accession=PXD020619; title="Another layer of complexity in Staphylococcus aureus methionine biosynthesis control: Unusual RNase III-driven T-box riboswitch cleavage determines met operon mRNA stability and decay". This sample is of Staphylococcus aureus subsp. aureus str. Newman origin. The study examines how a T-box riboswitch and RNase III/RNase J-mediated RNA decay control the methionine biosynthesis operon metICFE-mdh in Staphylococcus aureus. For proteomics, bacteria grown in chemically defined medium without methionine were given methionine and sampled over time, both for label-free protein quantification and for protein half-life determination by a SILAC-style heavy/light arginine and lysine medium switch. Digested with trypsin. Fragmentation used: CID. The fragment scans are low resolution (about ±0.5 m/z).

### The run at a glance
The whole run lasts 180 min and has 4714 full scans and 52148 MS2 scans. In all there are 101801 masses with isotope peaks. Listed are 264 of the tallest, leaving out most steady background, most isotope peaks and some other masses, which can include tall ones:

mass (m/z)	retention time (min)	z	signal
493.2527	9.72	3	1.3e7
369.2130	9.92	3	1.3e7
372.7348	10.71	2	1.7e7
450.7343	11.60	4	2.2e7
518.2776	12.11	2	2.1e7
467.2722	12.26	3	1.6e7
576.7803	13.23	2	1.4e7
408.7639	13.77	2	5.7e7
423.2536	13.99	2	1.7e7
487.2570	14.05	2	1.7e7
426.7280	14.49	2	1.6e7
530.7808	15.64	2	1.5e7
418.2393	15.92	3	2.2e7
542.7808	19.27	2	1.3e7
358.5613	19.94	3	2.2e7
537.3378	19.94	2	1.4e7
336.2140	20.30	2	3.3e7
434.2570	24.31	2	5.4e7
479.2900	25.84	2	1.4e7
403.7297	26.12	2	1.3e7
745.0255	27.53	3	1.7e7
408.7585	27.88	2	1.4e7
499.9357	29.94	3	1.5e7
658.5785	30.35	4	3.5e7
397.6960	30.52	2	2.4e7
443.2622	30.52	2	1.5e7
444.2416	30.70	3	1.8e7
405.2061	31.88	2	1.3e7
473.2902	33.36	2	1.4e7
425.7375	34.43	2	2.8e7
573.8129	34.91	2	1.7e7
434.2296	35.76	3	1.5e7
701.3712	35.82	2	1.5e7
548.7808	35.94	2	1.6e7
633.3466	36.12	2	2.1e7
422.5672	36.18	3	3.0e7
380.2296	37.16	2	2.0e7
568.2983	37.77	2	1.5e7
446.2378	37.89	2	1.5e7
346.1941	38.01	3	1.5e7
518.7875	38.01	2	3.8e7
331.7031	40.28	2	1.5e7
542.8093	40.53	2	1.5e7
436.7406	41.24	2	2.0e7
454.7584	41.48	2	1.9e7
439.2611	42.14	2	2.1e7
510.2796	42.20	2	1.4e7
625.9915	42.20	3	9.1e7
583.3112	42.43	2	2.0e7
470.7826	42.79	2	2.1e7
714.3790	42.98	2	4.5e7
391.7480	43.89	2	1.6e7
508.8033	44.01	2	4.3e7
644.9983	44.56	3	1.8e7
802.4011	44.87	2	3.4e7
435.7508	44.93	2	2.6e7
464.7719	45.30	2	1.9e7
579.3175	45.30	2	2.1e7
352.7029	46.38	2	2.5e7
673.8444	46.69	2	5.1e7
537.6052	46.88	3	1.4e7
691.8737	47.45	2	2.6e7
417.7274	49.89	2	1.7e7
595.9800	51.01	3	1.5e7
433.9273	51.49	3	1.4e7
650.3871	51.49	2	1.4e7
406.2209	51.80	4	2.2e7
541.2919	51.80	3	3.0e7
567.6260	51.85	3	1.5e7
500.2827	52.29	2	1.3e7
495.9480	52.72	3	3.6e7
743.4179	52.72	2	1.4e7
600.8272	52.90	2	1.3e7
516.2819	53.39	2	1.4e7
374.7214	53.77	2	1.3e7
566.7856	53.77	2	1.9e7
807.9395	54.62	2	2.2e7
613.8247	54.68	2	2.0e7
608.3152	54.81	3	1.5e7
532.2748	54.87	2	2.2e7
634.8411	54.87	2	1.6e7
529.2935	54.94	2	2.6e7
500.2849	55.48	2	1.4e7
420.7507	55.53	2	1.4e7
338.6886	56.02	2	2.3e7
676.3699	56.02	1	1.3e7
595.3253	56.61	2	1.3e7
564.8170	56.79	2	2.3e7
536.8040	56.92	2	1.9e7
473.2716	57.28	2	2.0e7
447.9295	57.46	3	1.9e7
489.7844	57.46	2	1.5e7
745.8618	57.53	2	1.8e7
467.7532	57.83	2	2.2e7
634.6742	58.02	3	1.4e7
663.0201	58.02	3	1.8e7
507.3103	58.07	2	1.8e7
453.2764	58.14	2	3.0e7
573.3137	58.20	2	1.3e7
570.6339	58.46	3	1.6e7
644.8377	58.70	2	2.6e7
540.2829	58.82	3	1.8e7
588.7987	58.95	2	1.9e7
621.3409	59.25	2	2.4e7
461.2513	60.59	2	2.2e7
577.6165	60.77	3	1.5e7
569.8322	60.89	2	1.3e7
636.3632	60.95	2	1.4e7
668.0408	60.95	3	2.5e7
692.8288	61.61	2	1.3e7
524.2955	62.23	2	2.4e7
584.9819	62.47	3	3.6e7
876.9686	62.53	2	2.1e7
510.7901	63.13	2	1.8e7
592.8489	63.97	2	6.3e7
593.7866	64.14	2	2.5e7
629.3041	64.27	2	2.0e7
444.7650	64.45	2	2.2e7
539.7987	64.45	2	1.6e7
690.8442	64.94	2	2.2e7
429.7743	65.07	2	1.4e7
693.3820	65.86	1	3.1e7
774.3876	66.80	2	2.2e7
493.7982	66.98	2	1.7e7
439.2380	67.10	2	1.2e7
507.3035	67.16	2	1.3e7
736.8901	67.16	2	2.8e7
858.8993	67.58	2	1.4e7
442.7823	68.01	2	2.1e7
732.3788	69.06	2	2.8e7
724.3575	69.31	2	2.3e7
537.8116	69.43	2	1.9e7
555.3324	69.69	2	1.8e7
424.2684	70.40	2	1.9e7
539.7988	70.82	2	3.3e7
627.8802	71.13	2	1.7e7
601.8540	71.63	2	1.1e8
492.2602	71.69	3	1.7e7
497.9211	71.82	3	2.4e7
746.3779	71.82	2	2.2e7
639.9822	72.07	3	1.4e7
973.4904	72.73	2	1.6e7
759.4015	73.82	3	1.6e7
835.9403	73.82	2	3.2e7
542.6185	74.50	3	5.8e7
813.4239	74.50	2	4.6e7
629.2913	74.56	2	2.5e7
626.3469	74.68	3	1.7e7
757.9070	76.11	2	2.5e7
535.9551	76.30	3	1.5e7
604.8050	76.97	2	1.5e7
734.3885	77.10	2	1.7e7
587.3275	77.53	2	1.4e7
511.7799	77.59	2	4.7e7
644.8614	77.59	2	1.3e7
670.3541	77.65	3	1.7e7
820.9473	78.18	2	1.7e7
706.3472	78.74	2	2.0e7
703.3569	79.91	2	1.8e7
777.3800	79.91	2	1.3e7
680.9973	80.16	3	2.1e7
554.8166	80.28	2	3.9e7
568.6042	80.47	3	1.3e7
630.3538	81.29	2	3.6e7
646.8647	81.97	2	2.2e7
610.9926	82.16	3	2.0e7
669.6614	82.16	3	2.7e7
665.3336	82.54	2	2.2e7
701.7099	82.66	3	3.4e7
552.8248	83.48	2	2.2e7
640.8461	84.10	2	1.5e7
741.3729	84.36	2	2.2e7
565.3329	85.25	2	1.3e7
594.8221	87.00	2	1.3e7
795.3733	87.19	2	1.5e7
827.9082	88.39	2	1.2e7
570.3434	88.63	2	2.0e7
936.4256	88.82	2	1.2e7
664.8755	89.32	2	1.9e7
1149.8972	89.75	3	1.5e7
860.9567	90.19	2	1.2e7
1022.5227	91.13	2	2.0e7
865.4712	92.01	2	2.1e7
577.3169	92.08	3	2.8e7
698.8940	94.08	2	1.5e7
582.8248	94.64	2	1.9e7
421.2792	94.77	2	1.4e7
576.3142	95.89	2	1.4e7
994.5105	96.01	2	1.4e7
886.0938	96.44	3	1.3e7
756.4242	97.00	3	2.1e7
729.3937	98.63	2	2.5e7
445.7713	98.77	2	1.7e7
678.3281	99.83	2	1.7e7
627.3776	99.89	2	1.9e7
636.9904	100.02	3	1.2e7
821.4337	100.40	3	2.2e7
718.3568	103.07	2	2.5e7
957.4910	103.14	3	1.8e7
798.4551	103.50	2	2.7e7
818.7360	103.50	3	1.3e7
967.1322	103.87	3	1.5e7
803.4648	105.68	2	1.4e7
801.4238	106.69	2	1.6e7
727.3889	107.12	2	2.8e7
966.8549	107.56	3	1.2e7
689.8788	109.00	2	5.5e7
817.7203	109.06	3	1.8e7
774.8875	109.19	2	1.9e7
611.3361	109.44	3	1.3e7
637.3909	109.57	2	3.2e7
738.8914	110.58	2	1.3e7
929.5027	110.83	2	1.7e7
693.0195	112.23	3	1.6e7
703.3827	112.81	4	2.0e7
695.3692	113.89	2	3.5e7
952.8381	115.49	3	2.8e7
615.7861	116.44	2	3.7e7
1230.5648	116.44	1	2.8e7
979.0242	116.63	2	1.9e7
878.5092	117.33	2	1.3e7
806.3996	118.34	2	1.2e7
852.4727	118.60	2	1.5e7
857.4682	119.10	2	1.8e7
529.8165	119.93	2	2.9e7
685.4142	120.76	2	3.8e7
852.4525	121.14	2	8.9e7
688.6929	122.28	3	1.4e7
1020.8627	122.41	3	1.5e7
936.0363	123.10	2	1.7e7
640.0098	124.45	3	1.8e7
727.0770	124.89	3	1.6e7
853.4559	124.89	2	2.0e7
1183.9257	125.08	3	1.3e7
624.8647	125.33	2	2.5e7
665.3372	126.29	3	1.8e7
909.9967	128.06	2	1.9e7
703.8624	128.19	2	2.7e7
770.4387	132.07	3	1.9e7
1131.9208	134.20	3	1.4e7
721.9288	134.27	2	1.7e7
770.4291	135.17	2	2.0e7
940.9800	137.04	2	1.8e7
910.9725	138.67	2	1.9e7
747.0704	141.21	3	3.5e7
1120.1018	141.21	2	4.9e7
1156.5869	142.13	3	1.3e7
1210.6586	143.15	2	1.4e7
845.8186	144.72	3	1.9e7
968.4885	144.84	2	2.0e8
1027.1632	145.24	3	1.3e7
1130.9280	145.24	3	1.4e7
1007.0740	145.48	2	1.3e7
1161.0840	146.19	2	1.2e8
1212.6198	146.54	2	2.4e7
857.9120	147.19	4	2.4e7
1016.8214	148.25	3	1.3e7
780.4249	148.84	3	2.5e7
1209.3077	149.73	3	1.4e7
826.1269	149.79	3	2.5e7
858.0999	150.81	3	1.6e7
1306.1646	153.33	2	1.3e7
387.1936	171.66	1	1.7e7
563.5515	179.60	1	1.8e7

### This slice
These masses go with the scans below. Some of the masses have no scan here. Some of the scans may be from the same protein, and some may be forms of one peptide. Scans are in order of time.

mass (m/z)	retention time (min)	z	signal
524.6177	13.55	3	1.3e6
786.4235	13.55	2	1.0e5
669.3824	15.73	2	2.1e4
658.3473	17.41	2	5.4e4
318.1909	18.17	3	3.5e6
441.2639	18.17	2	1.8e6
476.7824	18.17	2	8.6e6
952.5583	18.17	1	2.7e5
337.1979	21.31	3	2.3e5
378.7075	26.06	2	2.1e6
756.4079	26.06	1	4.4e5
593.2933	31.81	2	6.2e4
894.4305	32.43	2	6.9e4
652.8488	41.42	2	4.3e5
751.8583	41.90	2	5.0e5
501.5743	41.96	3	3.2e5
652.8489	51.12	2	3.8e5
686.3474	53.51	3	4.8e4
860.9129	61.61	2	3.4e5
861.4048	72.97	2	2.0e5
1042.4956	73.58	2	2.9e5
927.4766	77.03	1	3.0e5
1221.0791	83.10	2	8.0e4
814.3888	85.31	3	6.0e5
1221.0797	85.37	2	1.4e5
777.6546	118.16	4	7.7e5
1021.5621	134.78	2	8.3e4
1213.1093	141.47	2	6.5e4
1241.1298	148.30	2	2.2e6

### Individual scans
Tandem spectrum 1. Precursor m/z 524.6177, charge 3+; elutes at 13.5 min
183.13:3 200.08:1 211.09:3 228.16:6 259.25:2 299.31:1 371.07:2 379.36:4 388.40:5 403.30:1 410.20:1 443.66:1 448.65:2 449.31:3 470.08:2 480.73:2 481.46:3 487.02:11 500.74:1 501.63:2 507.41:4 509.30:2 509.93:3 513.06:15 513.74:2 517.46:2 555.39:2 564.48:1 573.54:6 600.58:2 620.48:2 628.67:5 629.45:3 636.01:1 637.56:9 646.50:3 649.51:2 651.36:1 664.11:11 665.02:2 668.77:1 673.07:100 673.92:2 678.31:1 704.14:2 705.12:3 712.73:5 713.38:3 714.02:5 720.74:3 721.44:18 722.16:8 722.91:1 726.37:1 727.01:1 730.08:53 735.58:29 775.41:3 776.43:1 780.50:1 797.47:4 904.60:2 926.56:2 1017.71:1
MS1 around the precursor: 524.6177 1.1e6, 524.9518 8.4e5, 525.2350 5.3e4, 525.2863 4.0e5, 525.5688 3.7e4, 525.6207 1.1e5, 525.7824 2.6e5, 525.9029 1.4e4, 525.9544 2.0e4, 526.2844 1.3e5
Ions assigned: y4 (517.46), y5 (646.50), y6 (775.41), y6²⁺ (388.40), y8²⁺ (509.30), y9²⁺ (573.54), y10²⁺ (637.56), y11²⁺ (673.07), y12²⁺ (730.08), y12³⁺ (487.02), b2 (228.16), b5 (555.39), b7 (797.47), b11²⁺ (649.51), b12²⁺ (713.38), y6-H2O²⁺ (379.36), y11-H2O²⁺ (664.11), b2-NH3 (211.09), y6 M+1 (776.43)
Interpretation: LNAQKLEEENKQK, probability 99%

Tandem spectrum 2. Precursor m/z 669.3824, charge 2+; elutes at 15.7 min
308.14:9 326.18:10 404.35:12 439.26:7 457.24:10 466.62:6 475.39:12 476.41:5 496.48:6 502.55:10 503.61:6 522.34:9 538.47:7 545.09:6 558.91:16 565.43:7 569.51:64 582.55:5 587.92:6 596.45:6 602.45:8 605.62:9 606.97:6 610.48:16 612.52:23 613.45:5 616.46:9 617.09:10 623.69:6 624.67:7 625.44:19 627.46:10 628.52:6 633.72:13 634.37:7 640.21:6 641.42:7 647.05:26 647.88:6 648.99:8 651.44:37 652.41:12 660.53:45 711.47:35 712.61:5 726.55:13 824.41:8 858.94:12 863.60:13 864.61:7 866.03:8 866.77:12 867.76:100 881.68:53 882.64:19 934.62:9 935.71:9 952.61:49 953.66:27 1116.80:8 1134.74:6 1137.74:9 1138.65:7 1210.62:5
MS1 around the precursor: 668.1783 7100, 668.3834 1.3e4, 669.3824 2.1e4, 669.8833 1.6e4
Ions assigned: y4 (404.35), y5 (475.39), y6 (612.52), y7 (711.47), y9 (881.68), y10 (952.61), y11 (1137.74), y11²⁺ (569.51), b4 (457.24), b6 (627.46), b7 (726.55), b8 (863.60), b9 (934.62), b11 (1134.74), b12²⁺ (596.45), y10-NH3 (935.71), b4-H2O (439.26), b5-H2O (496.48), b6-NH3 (610.48), b11-H2O (1116.80), precursor-H2O²⁺ (660.53), y5 M+1 (476.41), y6 M+1 (613.45), y7 M+1 (712.61), y9 M+1 (882.64), y10 M+1 (953.66), y11 M+1 (1138.65)
Interpretation: AEK(+57.02)AGIVHASIGK, probability 75% or other, probability 25%

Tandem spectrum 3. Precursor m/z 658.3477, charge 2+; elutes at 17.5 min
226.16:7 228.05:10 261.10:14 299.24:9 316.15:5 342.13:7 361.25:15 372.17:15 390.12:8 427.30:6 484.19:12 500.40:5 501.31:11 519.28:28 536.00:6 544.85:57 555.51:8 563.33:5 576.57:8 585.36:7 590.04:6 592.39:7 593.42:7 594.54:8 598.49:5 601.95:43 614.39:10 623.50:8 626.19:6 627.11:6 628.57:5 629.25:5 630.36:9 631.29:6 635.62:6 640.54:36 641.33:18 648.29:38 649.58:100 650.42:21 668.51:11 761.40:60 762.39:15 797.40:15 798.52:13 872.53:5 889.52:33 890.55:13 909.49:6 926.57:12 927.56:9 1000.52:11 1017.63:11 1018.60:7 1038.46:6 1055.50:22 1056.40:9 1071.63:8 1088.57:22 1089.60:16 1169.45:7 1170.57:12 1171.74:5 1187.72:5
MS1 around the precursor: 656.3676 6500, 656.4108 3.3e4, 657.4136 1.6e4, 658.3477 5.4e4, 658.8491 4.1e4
Relative to scan 1, the neutral mass is about 256.15 Da lighter. Recurring here: that scan's b2 and b7. Moved by the same mass, divided by the ion's charge: scan 1's b5 to 299.24 (b3 here), y4 to 261.10 (y2 here), y5 to 390.12 (y3 here), y6 to 519.28 (y4 here), y11²⁺ to 544.85 (y9²⁺ here).
Ions assigned: y2 (261.10), y3 (390.12), y4 (519.28), y5 (648.29), y6 (761.40), y7 (889.52), y8 (1017.63), y9 (1088.57), y9²⁺ (544.85), y10²⁺ (601.95), b2 (228.05), b3 (299.24), b4 (427.30), b6 (668.51), b7 (797.40), b8 (926.57), b9 (1055.50), y4-H2O (501.31), y5-H2O (630.36), y7-NH3 (872.53), y8-NH3 (1000.52), y9-NH3 (1071.63), b8-NH3 (909.49), b9-NH3 (1038.46), y3-H2O or y6-H2O²⁺ (372.17), precursor-H2O²⁺ (649.58), y6 M+1 (762.39), y7 M+1 (890.55), y8 M+1 (1018.60), b9 M+1 (1056.40), y9 M+1 (1089.60)
Interpretation: LNAQKLEEENK, probability 99%

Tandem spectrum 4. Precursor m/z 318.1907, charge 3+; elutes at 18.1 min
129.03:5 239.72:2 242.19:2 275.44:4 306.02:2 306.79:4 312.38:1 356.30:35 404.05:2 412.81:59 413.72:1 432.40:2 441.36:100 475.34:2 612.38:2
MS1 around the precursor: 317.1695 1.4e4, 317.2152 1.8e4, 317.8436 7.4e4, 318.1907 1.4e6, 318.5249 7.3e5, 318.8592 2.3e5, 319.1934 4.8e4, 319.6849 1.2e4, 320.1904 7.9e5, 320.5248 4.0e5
Ions assigned: y5 (475.34), y6 (612.38), y6²⁺ (306.79), y7²⁺ (356.30), y8²⁺ (412.81), y9²⁺ (441.36), b3 (242.19), y9-H2O²⁺ (432.40)
Interpretation: AGIVHASIGK, probability 99%

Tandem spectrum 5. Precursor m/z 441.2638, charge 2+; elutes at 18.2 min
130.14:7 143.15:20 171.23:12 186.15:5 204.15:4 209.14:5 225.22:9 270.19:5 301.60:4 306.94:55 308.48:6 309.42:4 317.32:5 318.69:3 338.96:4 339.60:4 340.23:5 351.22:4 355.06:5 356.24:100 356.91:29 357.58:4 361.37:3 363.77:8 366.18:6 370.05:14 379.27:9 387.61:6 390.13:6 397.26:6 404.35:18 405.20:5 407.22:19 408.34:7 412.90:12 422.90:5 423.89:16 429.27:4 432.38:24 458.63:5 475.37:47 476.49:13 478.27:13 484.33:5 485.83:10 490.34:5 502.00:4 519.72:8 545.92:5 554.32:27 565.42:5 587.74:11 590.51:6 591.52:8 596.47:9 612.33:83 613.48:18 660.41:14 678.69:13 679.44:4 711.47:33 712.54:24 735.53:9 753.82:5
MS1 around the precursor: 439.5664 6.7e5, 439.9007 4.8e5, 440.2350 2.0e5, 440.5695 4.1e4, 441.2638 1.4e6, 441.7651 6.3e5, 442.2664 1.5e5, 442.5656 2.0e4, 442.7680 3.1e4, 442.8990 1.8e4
Relative to scan 4, this peptide measures about 71.04 Da lighter. The two peak together, so the shorter may have broken off the longer in the ion source. Shared peaks include that scan's y5, y6, y6²⁺, y7²⁺ and y8²⁺. Shifted by that mass: that scan's b3 to 171.23 (b2 here).
Ions assigned: y3 (317.32), y4 (404.35), y5 (475.37), y6 (612.33), y6²⁺ (306.94), y7 (711.47), y7²⁺ (356.24), y8²⁺ (412.90), b2 (171.23), b3 (270.19), b4 (407.22), b5 (478.27), b6 (565.42), b8 (735.53), y1-NH3 (130.14), y2-H2O (186.15), b7-H2O (660.41), a2 (143.15), precursor-H2O²⁺ (432.38), y4 M+1 (405.20), b4 M+1 (408.34), y5 M+1 (476.49), y6 M+1 (613.48)
Interpretation: GIVHASIGK, probability 99%

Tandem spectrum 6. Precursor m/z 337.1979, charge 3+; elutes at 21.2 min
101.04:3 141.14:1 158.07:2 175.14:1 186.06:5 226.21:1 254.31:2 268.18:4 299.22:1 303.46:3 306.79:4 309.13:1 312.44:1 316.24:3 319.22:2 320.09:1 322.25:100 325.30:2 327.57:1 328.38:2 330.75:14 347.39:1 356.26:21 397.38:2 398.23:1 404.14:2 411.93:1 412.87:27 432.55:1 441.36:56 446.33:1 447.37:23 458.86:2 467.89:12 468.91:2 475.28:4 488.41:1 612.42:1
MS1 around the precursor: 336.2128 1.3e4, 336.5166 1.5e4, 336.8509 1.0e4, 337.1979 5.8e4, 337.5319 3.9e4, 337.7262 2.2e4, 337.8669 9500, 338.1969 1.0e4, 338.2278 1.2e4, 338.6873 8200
Relative to scan 4, the neutral mass is about 57.02 Da heavier. Shared peaks include that scan's y5, y6²⁺, y7²⁺, y8²⁺ and y9²⁺.
Ions assigned: y5 (475.28), y6²⁺ (306.79), y7²⁺ (356.26), y8²⁺ (412.87), y9²⁺ (441.36), b5²⁺ (268.18), a1 (101.04)
Interpretation: (+57.02)-AGIVHASIGK, probability 80% or other, probability 20%

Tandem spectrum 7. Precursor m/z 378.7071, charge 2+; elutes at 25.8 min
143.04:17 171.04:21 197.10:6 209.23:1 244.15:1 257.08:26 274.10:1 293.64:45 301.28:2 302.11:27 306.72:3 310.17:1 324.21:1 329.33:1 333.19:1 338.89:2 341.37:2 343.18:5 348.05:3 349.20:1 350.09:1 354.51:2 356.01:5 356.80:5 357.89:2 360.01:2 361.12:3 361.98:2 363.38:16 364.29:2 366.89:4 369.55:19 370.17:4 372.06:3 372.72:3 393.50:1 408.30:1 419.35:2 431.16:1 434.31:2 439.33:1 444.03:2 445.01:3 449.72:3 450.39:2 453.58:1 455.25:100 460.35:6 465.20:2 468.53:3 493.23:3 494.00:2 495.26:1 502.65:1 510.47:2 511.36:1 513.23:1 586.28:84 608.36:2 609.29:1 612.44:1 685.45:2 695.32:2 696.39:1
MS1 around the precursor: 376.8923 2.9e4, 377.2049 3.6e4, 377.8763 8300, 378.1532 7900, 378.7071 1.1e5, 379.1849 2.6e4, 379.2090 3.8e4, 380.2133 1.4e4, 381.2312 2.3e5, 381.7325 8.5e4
Ions assigned: y4 (455.25), y5 (586.28), y5²⁺ (293.64), b2 (171.04), b3 (302.11), a2 (143.04), precursor-H2O²⁺ (369.55)
Interpretation: GLMPNPK, probability 85% or other, probability 15%

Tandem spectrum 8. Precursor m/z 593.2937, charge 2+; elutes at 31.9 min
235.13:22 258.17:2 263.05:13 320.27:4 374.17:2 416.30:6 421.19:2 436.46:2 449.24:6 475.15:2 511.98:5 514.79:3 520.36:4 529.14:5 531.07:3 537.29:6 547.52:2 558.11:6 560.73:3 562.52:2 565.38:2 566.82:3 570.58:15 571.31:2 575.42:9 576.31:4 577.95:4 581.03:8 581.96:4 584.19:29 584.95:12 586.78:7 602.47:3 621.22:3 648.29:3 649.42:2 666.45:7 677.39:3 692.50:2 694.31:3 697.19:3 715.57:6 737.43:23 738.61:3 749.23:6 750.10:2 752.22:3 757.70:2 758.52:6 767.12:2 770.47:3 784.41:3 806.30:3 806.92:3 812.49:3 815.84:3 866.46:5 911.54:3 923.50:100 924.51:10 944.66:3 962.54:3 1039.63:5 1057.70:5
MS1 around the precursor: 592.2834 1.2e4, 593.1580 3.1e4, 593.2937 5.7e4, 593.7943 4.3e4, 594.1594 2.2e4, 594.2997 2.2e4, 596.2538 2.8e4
Ions assigned: y4 (537.29), y5 (666.45), y6 (737.43), y7 (866.46), y8 (923.50), b2 (263.05), b3 (320.27), b4 (449.24), b7 (812.49), b8 (911.54), b9 (1039.63), y2-NH3 (258.17), y5-H2O (648.29), a2 (235.13), a4 (421.19), a7 (784.41), precursor-H2O²⁺ (584.19), y6 M+1 (738.61), y8 M+1 (924.51)
Interpretation: YVGEAEYVQK, probability 99%

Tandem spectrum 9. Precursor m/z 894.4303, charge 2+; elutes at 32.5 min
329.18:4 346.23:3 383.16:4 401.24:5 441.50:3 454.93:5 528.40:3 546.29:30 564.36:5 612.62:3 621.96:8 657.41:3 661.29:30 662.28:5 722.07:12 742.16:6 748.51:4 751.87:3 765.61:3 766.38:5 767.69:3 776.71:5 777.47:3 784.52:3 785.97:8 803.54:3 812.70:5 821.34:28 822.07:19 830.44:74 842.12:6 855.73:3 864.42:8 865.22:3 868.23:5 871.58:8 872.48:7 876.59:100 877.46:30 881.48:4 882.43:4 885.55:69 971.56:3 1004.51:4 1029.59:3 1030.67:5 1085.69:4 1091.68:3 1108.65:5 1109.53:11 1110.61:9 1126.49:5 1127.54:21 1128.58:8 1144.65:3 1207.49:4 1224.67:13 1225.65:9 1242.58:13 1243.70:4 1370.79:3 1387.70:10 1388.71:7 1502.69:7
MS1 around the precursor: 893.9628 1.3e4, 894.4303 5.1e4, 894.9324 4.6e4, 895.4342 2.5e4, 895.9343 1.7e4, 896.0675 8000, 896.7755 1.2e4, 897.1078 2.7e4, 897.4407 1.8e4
Ions assigned: y3 (346.23), y5 (546.29), y6 (661.29), y9 (1004.51), y12 (1387.70), y13 (1502.69), y13²⁺ (751.87), b3 (401.24), b6 (784.52), b9 (1127.54), b10 (1242.58), b10²⁺ (621.96), b12²⁺ (722.07), y3-NH3 (329.18), b3-H2O (383.16), b6-H2O (766.38), b7-H2O (881.48), b9-H2O (1109.53), b10-H2O (1224.67), precursor-H2O²⁺ (885.55), y6 M+1 (662.28), b9-H2O M+1 (1110.61), b9 M+1 (1128.58), b10-H2O M+1 (1225.65), b10 M+1 (1243.70), y12 M+1 (1388.71)
Interpretation: ERDINRDIDDAEQAK, probability 99%

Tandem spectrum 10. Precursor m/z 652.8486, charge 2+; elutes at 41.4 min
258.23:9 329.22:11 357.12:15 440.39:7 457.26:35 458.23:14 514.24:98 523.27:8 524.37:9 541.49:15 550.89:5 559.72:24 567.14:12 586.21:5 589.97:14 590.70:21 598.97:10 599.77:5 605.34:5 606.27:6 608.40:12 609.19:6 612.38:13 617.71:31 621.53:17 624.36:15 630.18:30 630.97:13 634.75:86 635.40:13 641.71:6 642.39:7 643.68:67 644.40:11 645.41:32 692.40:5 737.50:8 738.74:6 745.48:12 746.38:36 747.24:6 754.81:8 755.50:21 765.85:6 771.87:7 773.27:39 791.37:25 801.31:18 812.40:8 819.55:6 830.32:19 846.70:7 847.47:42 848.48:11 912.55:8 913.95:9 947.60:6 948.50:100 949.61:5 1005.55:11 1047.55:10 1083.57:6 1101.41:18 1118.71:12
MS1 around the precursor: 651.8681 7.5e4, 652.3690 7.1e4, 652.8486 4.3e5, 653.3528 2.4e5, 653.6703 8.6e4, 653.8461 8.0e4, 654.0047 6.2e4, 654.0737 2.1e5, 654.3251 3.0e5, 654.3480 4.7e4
Ions assigned: no ion series assigned
Interpretation: no reliable match

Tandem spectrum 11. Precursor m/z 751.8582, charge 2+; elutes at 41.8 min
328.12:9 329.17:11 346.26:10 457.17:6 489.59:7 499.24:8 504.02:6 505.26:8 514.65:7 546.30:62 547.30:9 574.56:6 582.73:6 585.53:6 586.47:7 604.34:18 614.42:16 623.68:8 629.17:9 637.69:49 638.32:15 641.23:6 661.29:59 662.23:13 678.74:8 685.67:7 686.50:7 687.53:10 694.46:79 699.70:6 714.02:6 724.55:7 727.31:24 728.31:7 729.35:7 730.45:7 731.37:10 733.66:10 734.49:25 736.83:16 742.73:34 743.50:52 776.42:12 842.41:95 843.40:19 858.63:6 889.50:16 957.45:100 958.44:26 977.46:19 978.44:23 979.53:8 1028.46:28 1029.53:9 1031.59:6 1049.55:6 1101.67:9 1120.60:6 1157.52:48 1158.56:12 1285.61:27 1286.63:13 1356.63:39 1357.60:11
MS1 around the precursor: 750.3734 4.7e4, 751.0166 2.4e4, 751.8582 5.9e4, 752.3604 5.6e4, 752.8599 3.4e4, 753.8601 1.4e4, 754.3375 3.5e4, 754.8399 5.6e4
Compared with scan 9, the neutral mass is about 285.14 Da lighter. The peaks in common include that scan's y3, y5 and y6. Shifted by that mass: scan 9's b6 to 499.24 (b4 here), b9 to 842.41 (b7 here), b10 to 957.45 (b8 here).
Ions assigned: y3 (346.26), y5 (546.30), y6 (661.29), y7 (776.42), y8 (889.50), y11²⁺ (637.69), y12²⁺ (694.46), b4 (499.24), b5 (614.42), b6 (727.31), b7 (842.41), b8 (957.45), b9 (1028.46), b10 (1157.52), b11 (1285.61), b12 (1356.63), y3-H2O (328.12), y3-NH3 (329.17), y4-H2O (457.17), precursor-H2O²⁺ (742.73), y5 M+1 (547.30), y6 M+1 (662.23), b6 M+1 (728.31), b7 M+1 (843.40), b8 M+1 (958.44), b9 M+1 (1029.53), b10 M+1 (1158.56), b11 M+1 (1286.63), b12 M+1 (1357.60)
Interpretation: DINRDIDDAEQAK, probability 99%

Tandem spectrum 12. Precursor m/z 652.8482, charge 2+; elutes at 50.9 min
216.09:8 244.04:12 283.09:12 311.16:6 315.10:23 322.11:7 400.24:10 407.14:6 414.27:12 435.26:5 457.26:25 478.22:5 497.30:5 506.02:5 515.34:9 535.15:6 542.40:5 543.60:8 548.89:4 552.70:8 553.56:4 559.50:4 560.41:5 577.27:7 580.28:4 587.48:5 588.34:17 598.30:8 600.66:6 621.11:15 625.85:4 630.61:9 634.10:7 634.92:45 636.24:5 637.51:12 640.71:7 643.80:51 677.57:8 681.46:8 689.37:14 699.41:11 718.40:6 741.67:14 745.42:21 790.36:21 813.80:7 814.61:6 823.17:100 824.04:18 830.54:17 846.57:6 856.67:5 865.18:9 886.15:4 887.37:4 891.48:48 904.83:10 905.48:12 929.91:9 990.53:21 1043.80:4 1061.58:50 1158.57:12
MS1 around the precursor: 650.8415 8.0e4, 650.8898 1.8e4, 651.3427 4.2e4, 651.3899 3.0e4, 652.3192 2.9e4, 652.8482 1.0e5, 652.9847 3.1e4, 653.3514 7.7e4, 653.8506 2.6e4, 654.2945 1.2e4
Ions assigned: y4 (400.24), y5 (457.26), y6 (588.34), y7 (689.37), y8 (790.36), y9 (891.48), y10 (990.53), y11 (1061.58), b2 (244.04), b3 (315.10), b4 (414.27), b5 (515.34), b9 (905.48), b12 (1158.57), b5-H2O (497.30), b6-H2O (598.30), b7-H2O (699.41), b9-H2O (887.37), a2 (216.09), precursor-H2O²⁺ (643.80)
Interpretation: (+57.02)-SVAVTTTMGPGVK, probability 50% or other, probability 50%

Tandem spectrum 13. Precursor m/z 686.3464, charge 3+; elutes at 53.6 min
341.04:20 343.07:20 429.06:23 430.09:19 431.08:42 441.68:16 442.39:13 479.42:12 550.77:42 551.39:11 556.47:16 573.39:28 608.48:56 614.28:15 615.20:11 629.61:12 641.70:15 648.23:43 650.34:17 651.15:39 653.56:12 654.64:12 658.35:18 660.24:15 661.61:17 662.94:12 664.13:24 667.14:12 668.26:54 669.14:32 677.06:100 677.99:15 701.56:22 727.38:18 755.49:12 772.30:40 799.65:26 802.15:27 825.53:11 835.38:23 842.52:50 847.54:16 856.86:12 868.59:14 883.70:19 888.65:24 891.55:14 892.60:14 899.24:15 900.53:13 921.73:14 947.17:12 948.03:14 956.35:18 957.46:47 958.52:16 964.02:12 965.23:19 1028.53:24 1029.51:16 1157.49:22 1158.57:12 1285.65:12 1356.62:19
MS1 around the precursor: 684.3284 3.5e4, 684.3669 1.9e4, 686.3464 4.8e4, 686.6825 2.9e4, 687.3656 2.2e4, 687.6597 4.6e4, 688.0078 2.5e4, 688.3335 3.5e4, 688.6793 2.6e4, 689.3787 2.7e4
Relative to scan 11, this peptide measures about 554.32 Da heavier. Shared peaks include that scan's b5, b6, b7, b8, b9, b10, b11 and b12. Shifted by that mass: scan 11's y3 to 900.53 (y8 here).
Ions assigned: y5 (573.39), y6 (701.56), y7 (772.30), y8 (900.53), y10²⁺ (550.77), y11²⁺ (608.48), y17³⁺ (648.23), b5 (614.28), b6 (727.38), b7 (842.52), b8 (957.46), b8²⁺ (479.42), b9 (1028.53), b10 (1157.49), b11 (1285.65), b12 (1356.62), b14²⁺ (799.65), y7-NH3 (755.49), b15-H2O²⁺ (847.54), b17-H2O²⁺ (947.17), b8 M+1 (958.52), b10 M+1 (1158.57)
Interpretation: DINRDIDDAEQAKLNAQK, probability 99%

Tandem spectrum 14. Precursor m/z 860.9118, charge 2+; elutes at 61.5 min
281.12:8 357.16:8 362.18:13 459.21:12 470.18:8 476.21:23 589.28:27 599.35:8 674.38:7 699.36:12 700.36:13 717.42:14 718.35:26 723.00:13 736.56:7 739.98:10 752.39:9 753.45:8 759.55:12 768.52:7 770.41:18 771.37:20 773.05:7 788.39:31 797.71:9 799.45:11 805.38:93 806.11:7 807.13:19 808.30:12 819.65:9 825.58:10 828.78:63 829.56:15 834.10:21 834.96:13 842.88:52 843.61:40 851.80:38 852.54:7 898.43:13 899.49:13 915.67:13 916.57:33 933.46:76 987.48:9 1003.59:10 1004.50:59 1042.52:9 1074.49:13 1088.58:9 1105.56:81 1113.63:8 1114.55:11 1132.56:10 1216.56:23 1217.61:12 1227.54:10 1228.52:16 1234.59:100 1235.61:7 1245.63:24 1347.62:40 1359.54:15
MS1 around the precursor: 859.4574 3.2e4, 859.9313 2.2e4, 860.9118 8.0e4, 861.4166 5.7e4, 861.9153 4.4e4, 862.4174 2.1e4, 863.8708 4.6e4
Ions assigned: y3 (362.18), y4 (476.21), y5 (589.28), y6 (718.35), y7 (805.38), y8 (933.46), y9 (1004.50), y10 (1105.56), y11 (1234.59), y12 (1347.62), y12²⁺ (674.38), y13²⁺ (739.98), y14²⁺ (768.52), y15²⁺ (825.58), b7 (717.42), b8 (788.39), b10 (1003.59), b11 (1132.56), b12 (1245.63), b13 (1359.54), y9-NH3 (987.48), y11-H2O (1216.56), y14-H2O²⁺ (759.55), b4-NH3 (357.16), b5-NH3 (470.18), b6-NH3 (599.35), b7-H2O (699.36), b8-H2O (770.41), b8-NH3 (771.37), b9-H2O (898.43), b9-NH3 (899.49), b11-H2O (1114.55), b12-H2O (1227.54), b12-NH3 (1228.52), a5 or y4-NH3 (459.21), b7-NH3 or y6-H2O (700.36), precursor-H2O²⁺ (851.80), y11 M+1 (1235.61)
Interpretation: ANGMIETAQSEINSQK, probability 99%

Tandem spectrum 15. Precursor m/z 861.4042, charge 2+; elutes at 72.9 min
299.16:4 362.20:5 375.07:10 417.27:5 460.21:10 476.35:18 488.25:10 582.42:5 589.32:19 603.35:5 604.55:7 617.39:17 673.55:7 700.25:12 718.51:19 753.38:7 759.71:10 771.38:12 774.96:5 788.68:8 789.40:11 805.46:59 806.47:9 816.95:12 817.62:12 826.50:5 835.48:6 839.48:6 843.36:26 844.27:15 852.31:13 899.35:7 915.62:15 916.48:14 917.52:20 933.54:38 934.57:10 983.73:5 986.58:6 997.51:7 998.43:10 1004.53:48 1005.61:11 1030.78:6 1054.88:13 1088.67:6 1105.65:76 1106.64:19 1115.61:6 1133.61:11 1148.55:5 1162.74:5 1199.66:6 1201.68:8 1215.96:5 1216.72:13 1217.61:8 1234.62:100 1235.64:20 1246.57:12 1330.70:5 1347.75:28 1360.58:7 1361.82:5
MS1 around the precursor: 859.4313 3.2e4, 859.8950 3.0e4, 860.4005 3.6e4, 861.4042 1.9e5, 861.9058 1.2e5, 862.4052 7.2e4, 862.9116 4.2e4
Against scan 14, the neutral mass is about 0.98 Da heavier. Recurring here: scan 14's y3, y4, y7, y8, y9, y10, y11 and y12.
Ions assigned: y3 (362.20), y4 (476.35), y7 (805.46), y8 (933.54), y9 (1004.53), y10 (1105.65), y11 (1234.62), y12 (1347.75), b4 (375.07), b5 (488.25), b6 (617.39), b8 (789.40), b9 (917.52), b11 (1133.61), b12 (1246.57), b13 (1360.58), y8-H2O (915.62), y10-NH3 (1088.67), y11-H2O (1216.72), y12-NH3 (1330.70), y15-H2O²⁺ (816.95), b8-H2O (771.38), b9-H2O (899.35), b11-H2O (1115.61), a5 (460.21), y5 or a6 (589.32), y6 or b7 (718.51), precursor-H2O²⁺ (852.31), y7 M+1 (806.47), y8 M+1 (934.57), y9 M+1 (1005.61), y10 M+1 (1106.64), y11 M+1 (1235.64)
Interpretation: AN(+0.98)GMIETAQSEINSQK, probability 95%

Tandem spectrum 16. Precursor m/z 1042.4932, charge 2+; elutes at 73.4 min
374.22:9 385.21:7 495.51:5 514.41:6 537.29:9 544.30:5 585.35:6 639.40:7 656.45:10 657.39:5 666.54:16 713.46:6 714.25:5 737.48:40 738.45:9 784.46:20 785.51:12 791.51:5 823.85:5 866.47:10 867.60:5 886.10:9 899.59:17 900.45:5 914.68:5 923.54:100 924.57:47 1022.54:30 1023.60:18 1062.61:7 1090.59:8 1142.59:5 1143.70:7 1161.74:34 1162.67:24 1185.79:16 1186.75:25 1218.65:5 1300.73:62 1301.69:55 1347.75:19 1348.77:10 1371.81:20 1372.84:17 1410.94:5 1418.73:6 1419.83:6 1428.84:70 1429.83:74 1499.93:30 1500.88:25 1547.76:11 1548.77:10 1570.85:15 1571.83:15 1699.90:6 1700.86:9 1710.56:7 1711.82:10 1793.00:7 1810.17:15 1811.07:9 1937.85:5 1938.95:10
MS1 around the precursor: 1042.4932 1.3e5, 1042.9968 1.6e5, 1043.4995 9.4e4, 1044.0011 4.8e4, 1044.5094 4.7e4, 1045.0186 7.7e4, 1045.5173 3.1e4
Relative to scan 8, the neutral mass is about 898.40 Da heavier. Recurring here: that scan's y4, y5, y6, y7 and y8. Shifted by that mass: that scan's b2 to 1161.74 (b12 here), b3 to 1218.65 (b13 here), b4 to 1347.75 (b14 here), b8 to 1810.17 (b18 here).
Ions assigned: y3 (374.22), y4 (537.29), y5 (666.54), y6 (737.48), y7 (866.47), y8 (923.54), y9 (1022.54), y10 (1185.79), y11 (1300.73), y12 (1371.81), y13 (1428.84), y14 (1499.93), y15 (1570.85), y16 (1699.90), y17²⁺ (886.10), b5 (514.41), b6 (585.35), b7 (656.45), b8 (713.46), b9 (784.46), b10 (899.59), b11 (1062.61), b12 (1161.74), b13 (1218.65), b14 (1347.75), b15 (1418.73), b16 (1547.76), b18 (1810.17), y13-H2O (1410.94), b12-H2O (1143.70), b18-NH3 (1793.00), b7 M+1 (657.39), y6 M+1 (738.45), b9 M+1 (785.51), y7 M+1 (867.60), b10 M+1 (900.45), y8 M+1 (924.57), y9 M+1 (1023.60), b12 M+1 (1162.67), y11 M+1 (1301.69), b14 M+1 (1348.77), y12 M+1 (1372.84), b15 M+1 (1419.83), y13 M+1 (1429.83), y14 M+1 (1500.88), b16 M+1 (1548.77), y15 M+1 (1571.83), b18 M+1 (1811.07)
Interpretation: IAEAEAAGADYVGEAEYVQK, probability 99%

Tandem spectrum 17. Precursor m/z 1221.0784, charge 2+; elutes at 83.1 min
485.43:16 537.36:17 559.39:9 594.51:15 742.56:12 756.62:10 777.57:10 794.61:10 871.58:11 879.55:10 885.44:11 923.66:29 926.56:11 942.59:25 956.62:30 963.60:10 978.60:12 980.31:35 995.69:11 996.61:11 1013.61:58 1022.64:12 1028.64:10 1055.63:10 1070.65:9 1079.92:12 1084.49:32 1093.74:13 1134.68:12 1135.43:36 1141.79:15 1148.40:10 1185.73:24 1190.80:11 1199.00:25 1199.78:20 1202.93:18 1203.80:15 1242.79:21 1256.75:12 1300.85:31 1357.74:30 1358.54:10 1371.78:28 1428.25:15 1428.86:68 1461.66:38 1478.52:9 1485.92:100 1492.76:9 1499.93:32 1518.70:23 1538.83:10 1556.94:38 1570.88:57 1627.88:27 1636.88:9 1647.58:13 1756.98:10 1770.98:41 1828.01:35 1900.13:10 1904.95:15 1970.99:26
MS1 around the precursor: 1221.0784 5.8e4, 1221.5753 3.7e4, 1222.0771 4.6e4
Relative to scan 16, this peptide measures about 357.17 Da heavier. The peaks in common include scan 16's y4. Moved by the same mass: that scan's b7 to 1013.61 (b11 here), b12 to 1518.70 (b16 here), b16 to 1904.95 (b19 here).
Ions assigned: y4 (537.36), y6 (794.61), y7 (923.66), y8 (980.31), y9 (1079.92), y10 (1242.79), y11 (1357.74), y12 (1428.86), y13 (1485.92), y14 (1556.94), y15 (1627.88), y16 (1756.98), y17 (1828.01), y21²⁺ (1135.43), b5 (485.43), b9 (885.44), b10 (956.62), b11 (1013.61), b15 (1461.66), b16 (1518.70), b19 (1904.95), b22²⁺ (1148.40), y6-NH3 (777.57), y8-NH3 (963.60), y14-H2O (1538.83), b11-H2O (995.69), b12 or b21²⁺ (1084.49), y11 M+1 (1358.54)
Interpretation: GDKIAEAEAAGADYVGEAE(+57.02)YVQK, probability 60% or other, probability 40%

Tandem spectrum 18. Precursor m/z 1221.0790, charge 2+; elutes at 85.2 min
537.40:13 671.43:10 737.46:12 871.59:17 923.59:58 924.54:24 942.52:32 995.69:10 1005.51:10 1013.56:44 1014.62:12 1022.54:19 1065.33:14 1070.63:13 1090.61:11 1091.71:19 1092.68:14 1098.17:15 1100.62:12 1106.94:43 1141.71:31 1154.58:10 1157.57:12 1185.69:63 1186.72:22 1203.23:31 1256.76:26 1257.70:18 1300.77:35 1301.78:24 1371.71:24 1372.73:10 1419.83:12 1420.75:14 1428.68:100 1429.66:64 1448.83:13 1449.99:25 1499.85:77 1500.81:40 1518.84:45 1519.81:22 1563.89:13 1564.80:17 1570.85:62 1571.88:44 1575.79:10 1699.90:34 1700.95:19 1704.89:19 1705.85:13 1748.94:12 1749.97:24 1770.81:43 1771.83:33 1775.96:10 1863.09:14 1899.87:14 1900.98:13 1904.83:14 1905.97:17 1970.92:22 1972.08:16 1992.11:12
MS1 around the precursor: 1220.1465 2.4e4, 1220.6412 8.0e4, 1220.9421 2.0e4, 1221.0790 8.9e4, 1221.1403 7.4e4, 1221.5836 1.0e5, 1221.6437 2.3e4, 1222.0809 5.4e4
Relative to scan 16, the neutral mass is about 357.17 Da heavier. Recurring here: that scan's y9, y10, y11, y12, y13, y14, y15 and y16. Shifted by that mass: scan 16's b5 to 871.59 (b8 here), b6 to 942.52 (b9 here), b7 to 1013.56 (b10 here), b8 to 1070.63 (b11 here), b9 to 1141.71 (b12 here).
Ions assigned: y4 (537.40), y6 (737.46), y8 (923.59), y9 (1022.54), y10 (1185.69), y11 (1300.77), y12 (1371.71), y13 (1428.68), y14 (1499.85), y15 (1570.85), y16 (1699.90), y17 (1770.81), y18 (1899.87), y19 (1970.92), y21²⁺ (1106.94), b6 (671.43), b8 (871.59), b9 (942.52), b10 (1013.56), b11 (1070.63), b12 (1141.71), b13 (1256.76), b14 (1419.83), b15 (1518.84), b16 (1575.79), b17 (1704.89), b18 (1775.96), b19 (1904.83), y9-NH3 (1005.51), b10-H2O (995.69), b10 M+1 (1014.62), y10 M+1 (1186.72), b13 M+1 (1257.70), y11 M+1 (1301.78), y12 M+1 (1372.73), y13 M+1 (1429.66), y14 M+1 (1500.81), b15 M+1 (1519.81), y15 M+1 (1571.88), y16 M+1 (1700.95), b17 M+1 (1705.85), y17 M+1 (1771.83), y18 M+1 (1900.98), b19 M+1 (1905.97), y19 M+1 (1972.08)
Interpretation: (+57.02)-GDKIAEAEAAGADYVGEAEYVQK, probability 55% or GD(+57.02)KIAEAEAAGADYVGEAEYVQK, probability 10% or GDK(+57.02)IAEAEAAGADYVGEAEYVQK, probability 10% or other, probability 25%

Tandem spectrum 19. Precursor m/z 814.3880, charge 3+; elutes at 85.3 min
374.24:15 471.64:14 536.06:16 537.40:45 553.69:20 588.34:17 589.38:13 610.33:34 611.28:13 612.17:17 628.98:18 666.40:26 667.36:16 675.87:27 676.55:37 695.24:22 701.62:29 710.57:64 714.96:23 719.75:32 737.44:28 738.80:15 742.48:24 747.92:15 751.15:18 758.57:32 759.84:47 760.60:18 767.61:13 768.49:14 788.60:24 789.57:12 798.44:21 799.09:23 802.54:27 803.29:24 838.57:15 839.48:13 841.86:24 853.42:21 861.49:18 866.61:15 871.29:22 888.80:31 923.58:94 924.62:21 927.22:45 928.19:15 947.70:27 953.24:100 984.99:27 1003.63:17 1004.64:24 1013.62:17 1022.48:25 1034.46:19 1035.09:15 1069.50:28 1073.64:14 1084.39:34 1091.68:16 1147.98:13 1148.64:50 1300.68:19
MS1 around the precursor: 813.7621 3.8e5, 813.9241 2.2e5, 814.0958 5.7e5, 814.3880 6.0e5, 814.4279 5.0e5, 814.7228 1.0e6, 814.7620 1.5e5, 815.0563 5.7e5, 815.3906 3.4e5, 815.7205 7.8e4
Ions assigned: y3 (374.24), y4 (537.40), y5 (666.40), y6 (737.44), y7 (866.61), y8 (923.58), y9 (1022.48), y11 (1300.68), y13²⁺ (714.96), b7 (742.48), b10 (1013.62), b11²⁺ (536.06), b13²⁺ (628.98), b14²⁺ (710.57), b15²⁺ (759.84), b16²⁺ (788.60), b18²⁺ (888.80), b19²⁺ (953.24), b20²⁺ (1034.46), b21²⁺ (1084.39), b22²⁺ (1147.98), y8 M+1 (924.62)
Interpretation: (+57.02)-GDKIAEAEAAGADYVGEAEYVQK, probability 25% or GDK(+57.02)IAEAEAAGADYVGEAEYVQK, probability 15% or GDKIAE(+57.02)AEAAGADYVGEAEYVQK, probability 10% or GDKIAEAE(+57.02)AAGADYVGEAEYVQK, probability 5% or other, probability 45%

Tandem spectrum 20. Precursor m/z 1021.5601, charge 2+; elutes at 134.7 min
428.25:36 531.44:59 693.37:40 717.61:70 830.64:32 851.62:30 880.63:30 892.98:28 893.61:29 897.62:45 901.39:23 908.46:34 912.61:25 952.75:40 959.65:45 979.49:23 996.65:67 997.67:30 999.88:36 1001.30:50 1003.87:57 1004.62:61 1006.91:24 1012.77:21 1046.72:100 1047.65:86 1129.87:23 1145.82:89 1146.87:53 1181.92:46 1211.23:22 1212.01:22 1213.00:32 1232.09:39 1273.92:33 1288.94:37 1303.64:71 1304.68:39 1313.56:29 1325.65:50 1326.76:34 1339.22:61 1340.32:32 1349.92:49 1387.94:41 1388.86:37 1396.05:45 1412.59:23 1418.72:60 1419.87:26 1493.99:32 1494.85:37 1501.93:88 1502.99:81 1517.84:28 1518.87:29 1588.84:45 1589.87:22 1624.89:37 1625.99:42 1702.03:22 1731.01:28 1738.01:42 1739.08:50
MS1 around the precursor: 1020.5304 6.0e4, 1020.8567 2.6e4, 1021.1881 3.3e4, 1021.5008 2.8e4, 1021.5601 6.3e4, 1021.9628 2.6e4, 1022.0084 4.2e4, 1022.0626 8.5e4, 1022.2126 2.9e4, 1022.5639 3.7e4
Ions assigned: y5 (531.44), y7 (717.61), y8 (830.64), y9 (959.65), y10 (1046.72), y11 (1145.82), y12 (1273.92), y13 (1387.94), y14 (1501.93), y17²⁺ (901.39), b4 (428.25), b8 (897.62), b9 (996.65), b12 (1325.65), b15 (1624.89), b16 (1738.01), b8-NH3 (880.63), b9-NH3 (979.49), precursor-H2O²⁺ (1012.77), b9 M+1 (997.67), y11 M+1 (1146.87), b12 M+1 (1326.76), y13 M+1 (1388.86), y14 M+1 (1502.99), b15 M+1 (1625.99), b16 M+1 (1739.08)
Interpretation: (+57.02)-AIADINNQVSELSVLIASK, probability 60% or AIAD(+57.02)INNQVSELSVLIASK, probability 5% or other, probability 35%

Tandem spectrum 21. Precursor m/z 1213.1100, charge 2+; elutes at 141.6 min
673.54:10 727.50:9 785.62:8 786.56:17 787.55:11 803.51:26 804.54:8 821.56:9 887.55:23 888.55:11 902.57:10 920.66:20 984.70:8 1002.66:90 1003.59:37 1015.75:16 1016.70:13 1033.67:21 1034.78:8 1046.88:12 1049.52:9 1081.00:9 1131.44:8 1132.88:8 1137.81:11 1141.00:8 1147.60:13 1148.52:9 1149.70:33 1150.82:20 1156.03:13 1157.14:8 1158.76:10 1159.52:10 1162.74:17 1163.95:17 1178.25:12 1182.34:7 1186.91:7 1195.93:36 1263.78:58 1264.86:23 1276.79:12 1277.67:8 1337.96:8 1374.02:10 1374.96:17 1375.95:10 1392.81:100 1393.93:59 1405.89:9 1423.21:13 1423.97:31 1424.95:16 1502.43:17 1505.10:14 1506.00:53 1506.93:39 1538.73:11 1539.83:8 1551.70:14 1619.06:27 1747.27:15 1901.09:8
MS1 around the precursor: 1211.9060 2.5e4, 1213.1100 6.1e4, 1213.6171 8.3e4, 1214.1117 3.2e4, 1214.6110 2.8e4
Ions assigned: y6 (673.54), y7 (786.56), y8 (887.55), y9 (1002.66), y10 (1149.70), y11 (1263.78), y12 (1392.81), y13 (1506.00), y14 (1619.06), y15 (1747.27), y18²⁺ (1046.88), y20²⁺ (1163.95), b8 (920.66), b9 (1033.67), b10 (1162.74), b11 (1276.79), b12 (1423.97), b13 (1538.73), y9-H2O (984.70), y10-NH3 (1132.88), b8-H2O (902.57), b9-H2O (1015.75), b12-H2O (1405.89), y7 M+1 (787.55), y8 M+1 (888.55), y9 M+1 (1003.59), b9 M+1 (1034.78), y10 M+1 (1150.82), y11 M+1 (1264.86), b11 M+1 (1277.67), y12 M+1 (1393.93), b12 M+1 (1424.95), y13 M+1 (1506.93), b13 M+1 (1539.83)
Interpretation: VSFTDEQLIENFN(+0.98)TLQDVLAK, probability 98%

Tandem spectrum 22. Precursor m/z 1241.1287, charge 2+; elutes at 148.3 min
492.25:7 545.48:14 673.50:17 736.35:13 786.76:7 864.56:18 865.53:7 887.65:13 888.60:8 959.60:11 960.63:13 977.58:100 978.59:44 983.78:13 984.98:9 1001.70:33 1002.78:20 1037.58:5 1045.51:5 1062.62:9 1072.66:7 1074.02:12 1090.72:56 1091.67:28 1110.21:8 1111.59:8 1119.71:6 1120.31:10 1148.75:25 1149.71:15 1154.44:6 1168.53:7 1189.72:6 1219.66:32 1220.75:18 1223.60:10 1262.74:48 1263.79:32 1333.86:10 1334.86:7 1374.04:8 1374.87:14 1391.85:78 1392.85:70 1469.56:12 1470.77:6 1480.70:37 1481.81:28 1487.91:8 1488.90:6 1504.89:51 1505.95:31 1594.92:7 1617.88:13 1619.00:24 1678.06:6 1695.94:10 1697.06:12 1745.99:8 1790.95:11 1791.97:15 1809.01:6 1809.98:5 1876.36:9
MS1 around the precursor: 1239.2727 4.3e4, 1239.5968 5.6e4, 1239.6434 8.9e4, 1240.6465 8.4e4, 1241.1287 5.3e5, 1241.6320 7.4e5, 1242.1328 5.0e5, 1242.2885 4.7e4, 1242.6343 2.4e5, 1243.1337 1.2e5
Compared with scan 21, this peptide measures about 56.04 Da heavier. The peaks in common include that scan's y6, y7 and y8. Moved by the same mass: that scan's b13 to 1594.92.
Ions assigned: y5 (545.48), y6 (673.50), y7 (786.76), y8 (887.65), y9 (1001.70), y10 (1148.75), y11 (1262.74), y12 (1391.85), y13 (1504.89), y14 (1617.88), y15 (1745.99), y19²⁺ (1119.71), b4 (492.25), b6 (736.35), b7 (864.56), b8 (977.58), b9 (1090.72), b10 (1219.66), b11 (1333.86), b12 (1480.70), b13 (1594.92), b14 (1695.94), b15 (1809.01), y12-NH3 (1374.87), y13-NH3 (1487.91), b8-H2O (959.60), b8-NH3 (960.63), b9-H2O (1072.66), b14-H2O (1678.06), b15-H2O (1790.95), b15-NH3 (1791.97), a9 (1062.62), b7 M+1 (865.53), y8 M+1 (888.60), b8 M+1 (978.59), y9 M+1 (1002.78), b9 M+1 (1091.67), y10 M+1 (1149.71), b10 M+1 (1220.75), y11 M+1 (1263.79), b11 M+1 (1334.86), y12 M+1 (1392.85), b12 M+1 (1481.81), y13-NH3 M+1 (1488.90), y13 M+1 (1505.95), b14 M+1 (1697.06), b15 M+1 (1809.98)
Interpretation: (+57.02)-VSFTDEQLIENFNTLQDVLAK, probability 70% or other, probability 30%

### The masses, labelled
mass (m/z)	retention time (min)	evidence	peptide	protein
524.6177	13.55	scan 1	LNAQKLEEENKQK	atpF
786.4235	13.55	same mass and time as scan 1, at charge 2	LNAQKLEEENKQK	atpF
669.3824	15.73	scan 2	AEK(+57.02)AGIVHASIGK (uncertain)	rplA, if the peptide is right
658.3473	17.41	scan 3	LNAQKLEEENK	atpF
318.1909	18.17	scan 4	AGIVHASIGK	rplA
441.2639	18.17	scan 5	GIVHASIGK	rplA
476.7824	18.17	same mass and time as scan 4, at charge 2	AGIVHASIGK	rplA
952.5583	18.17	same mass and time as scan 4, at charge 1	AGIVHASIGK	rplA
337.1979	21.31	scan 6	(+57.02)-AGIVHASIGK (uncertain)	rplA, if the peptide is right
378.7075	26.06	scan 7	GLMPNPK	rplA
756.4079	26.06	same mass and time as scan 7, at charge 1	GLMPNPK	rplA
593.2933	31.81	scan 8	YVGEAEYVQK	rplA
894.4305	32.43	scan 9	ERDINRDIDDAEQAK	atpF
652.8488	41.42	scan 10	not assigned	-
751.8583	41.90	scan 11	DINRDIDDAEQAK	atpF
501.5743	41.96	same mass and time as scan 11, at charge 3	DINRDIDDAEQAK	atpF
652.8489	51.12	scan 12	(+57.02)-SVAVTTTMGPGVK (only a guess)	rplA, if the peptide is right
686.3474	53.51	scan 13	DINRDIDDAEQAKLNAQK	atpF
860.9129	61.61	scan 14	ANGMIETAQSEINSQK	atpF
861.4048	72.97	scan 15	AN(+0.98)GMIETAQSEINSQK	atpF
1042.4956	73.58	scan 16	IAEAEAAGADYVGEAEYVQK	rplA
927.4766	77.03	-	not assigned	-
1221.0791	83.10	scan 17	GDKIAEAEAAGADYVGEAE(+57.02)YVQK (uncertain)	rplA, if the peptide is right
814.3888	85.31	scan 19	(+57.02)-GDKIAEAEAAGADYVGEAEYVQK (only a guess)	rplA, if the peptide is right
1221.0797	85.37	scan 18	(+57.02)-GDKIAEAEAAGADYVGEAEYVQK (uncertain)	rplA, if the peptide is right
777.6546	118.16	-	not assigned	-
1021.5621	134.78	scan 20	(+57.02)-AIADINNQVSELSVLIASK (uncertain)	atpF, if the peptide is right
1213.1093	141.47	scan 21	VSFTDEQLIENFN(+0.98)TLQDVLAK	rplA
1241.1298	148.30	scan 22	(+57.02)-VSFTDEQLIENFNTLQDVLAK (uncertain)	rplA, if the peptide is right

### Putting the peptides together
- Scans 1, 3, 9, 11, 13, 14 and 15: 6 peptides of ATP synthase subunit b (atpF, A6QIV1). These scans cover residues 51-78 and 112-127 of its 173 residues. Scan 20 may belong here too.
- Scans 4, 5, 7, 8, 16 and 21: 6 peptides of Large ribosomal subunit protein uL1 (rplA, A6QEJ0). These scans cover residues 84-103, 135-141 and 168-198 of its 230 residues. Scans 2, 6, 12, 17, 18, 19 and 22 may belong here too.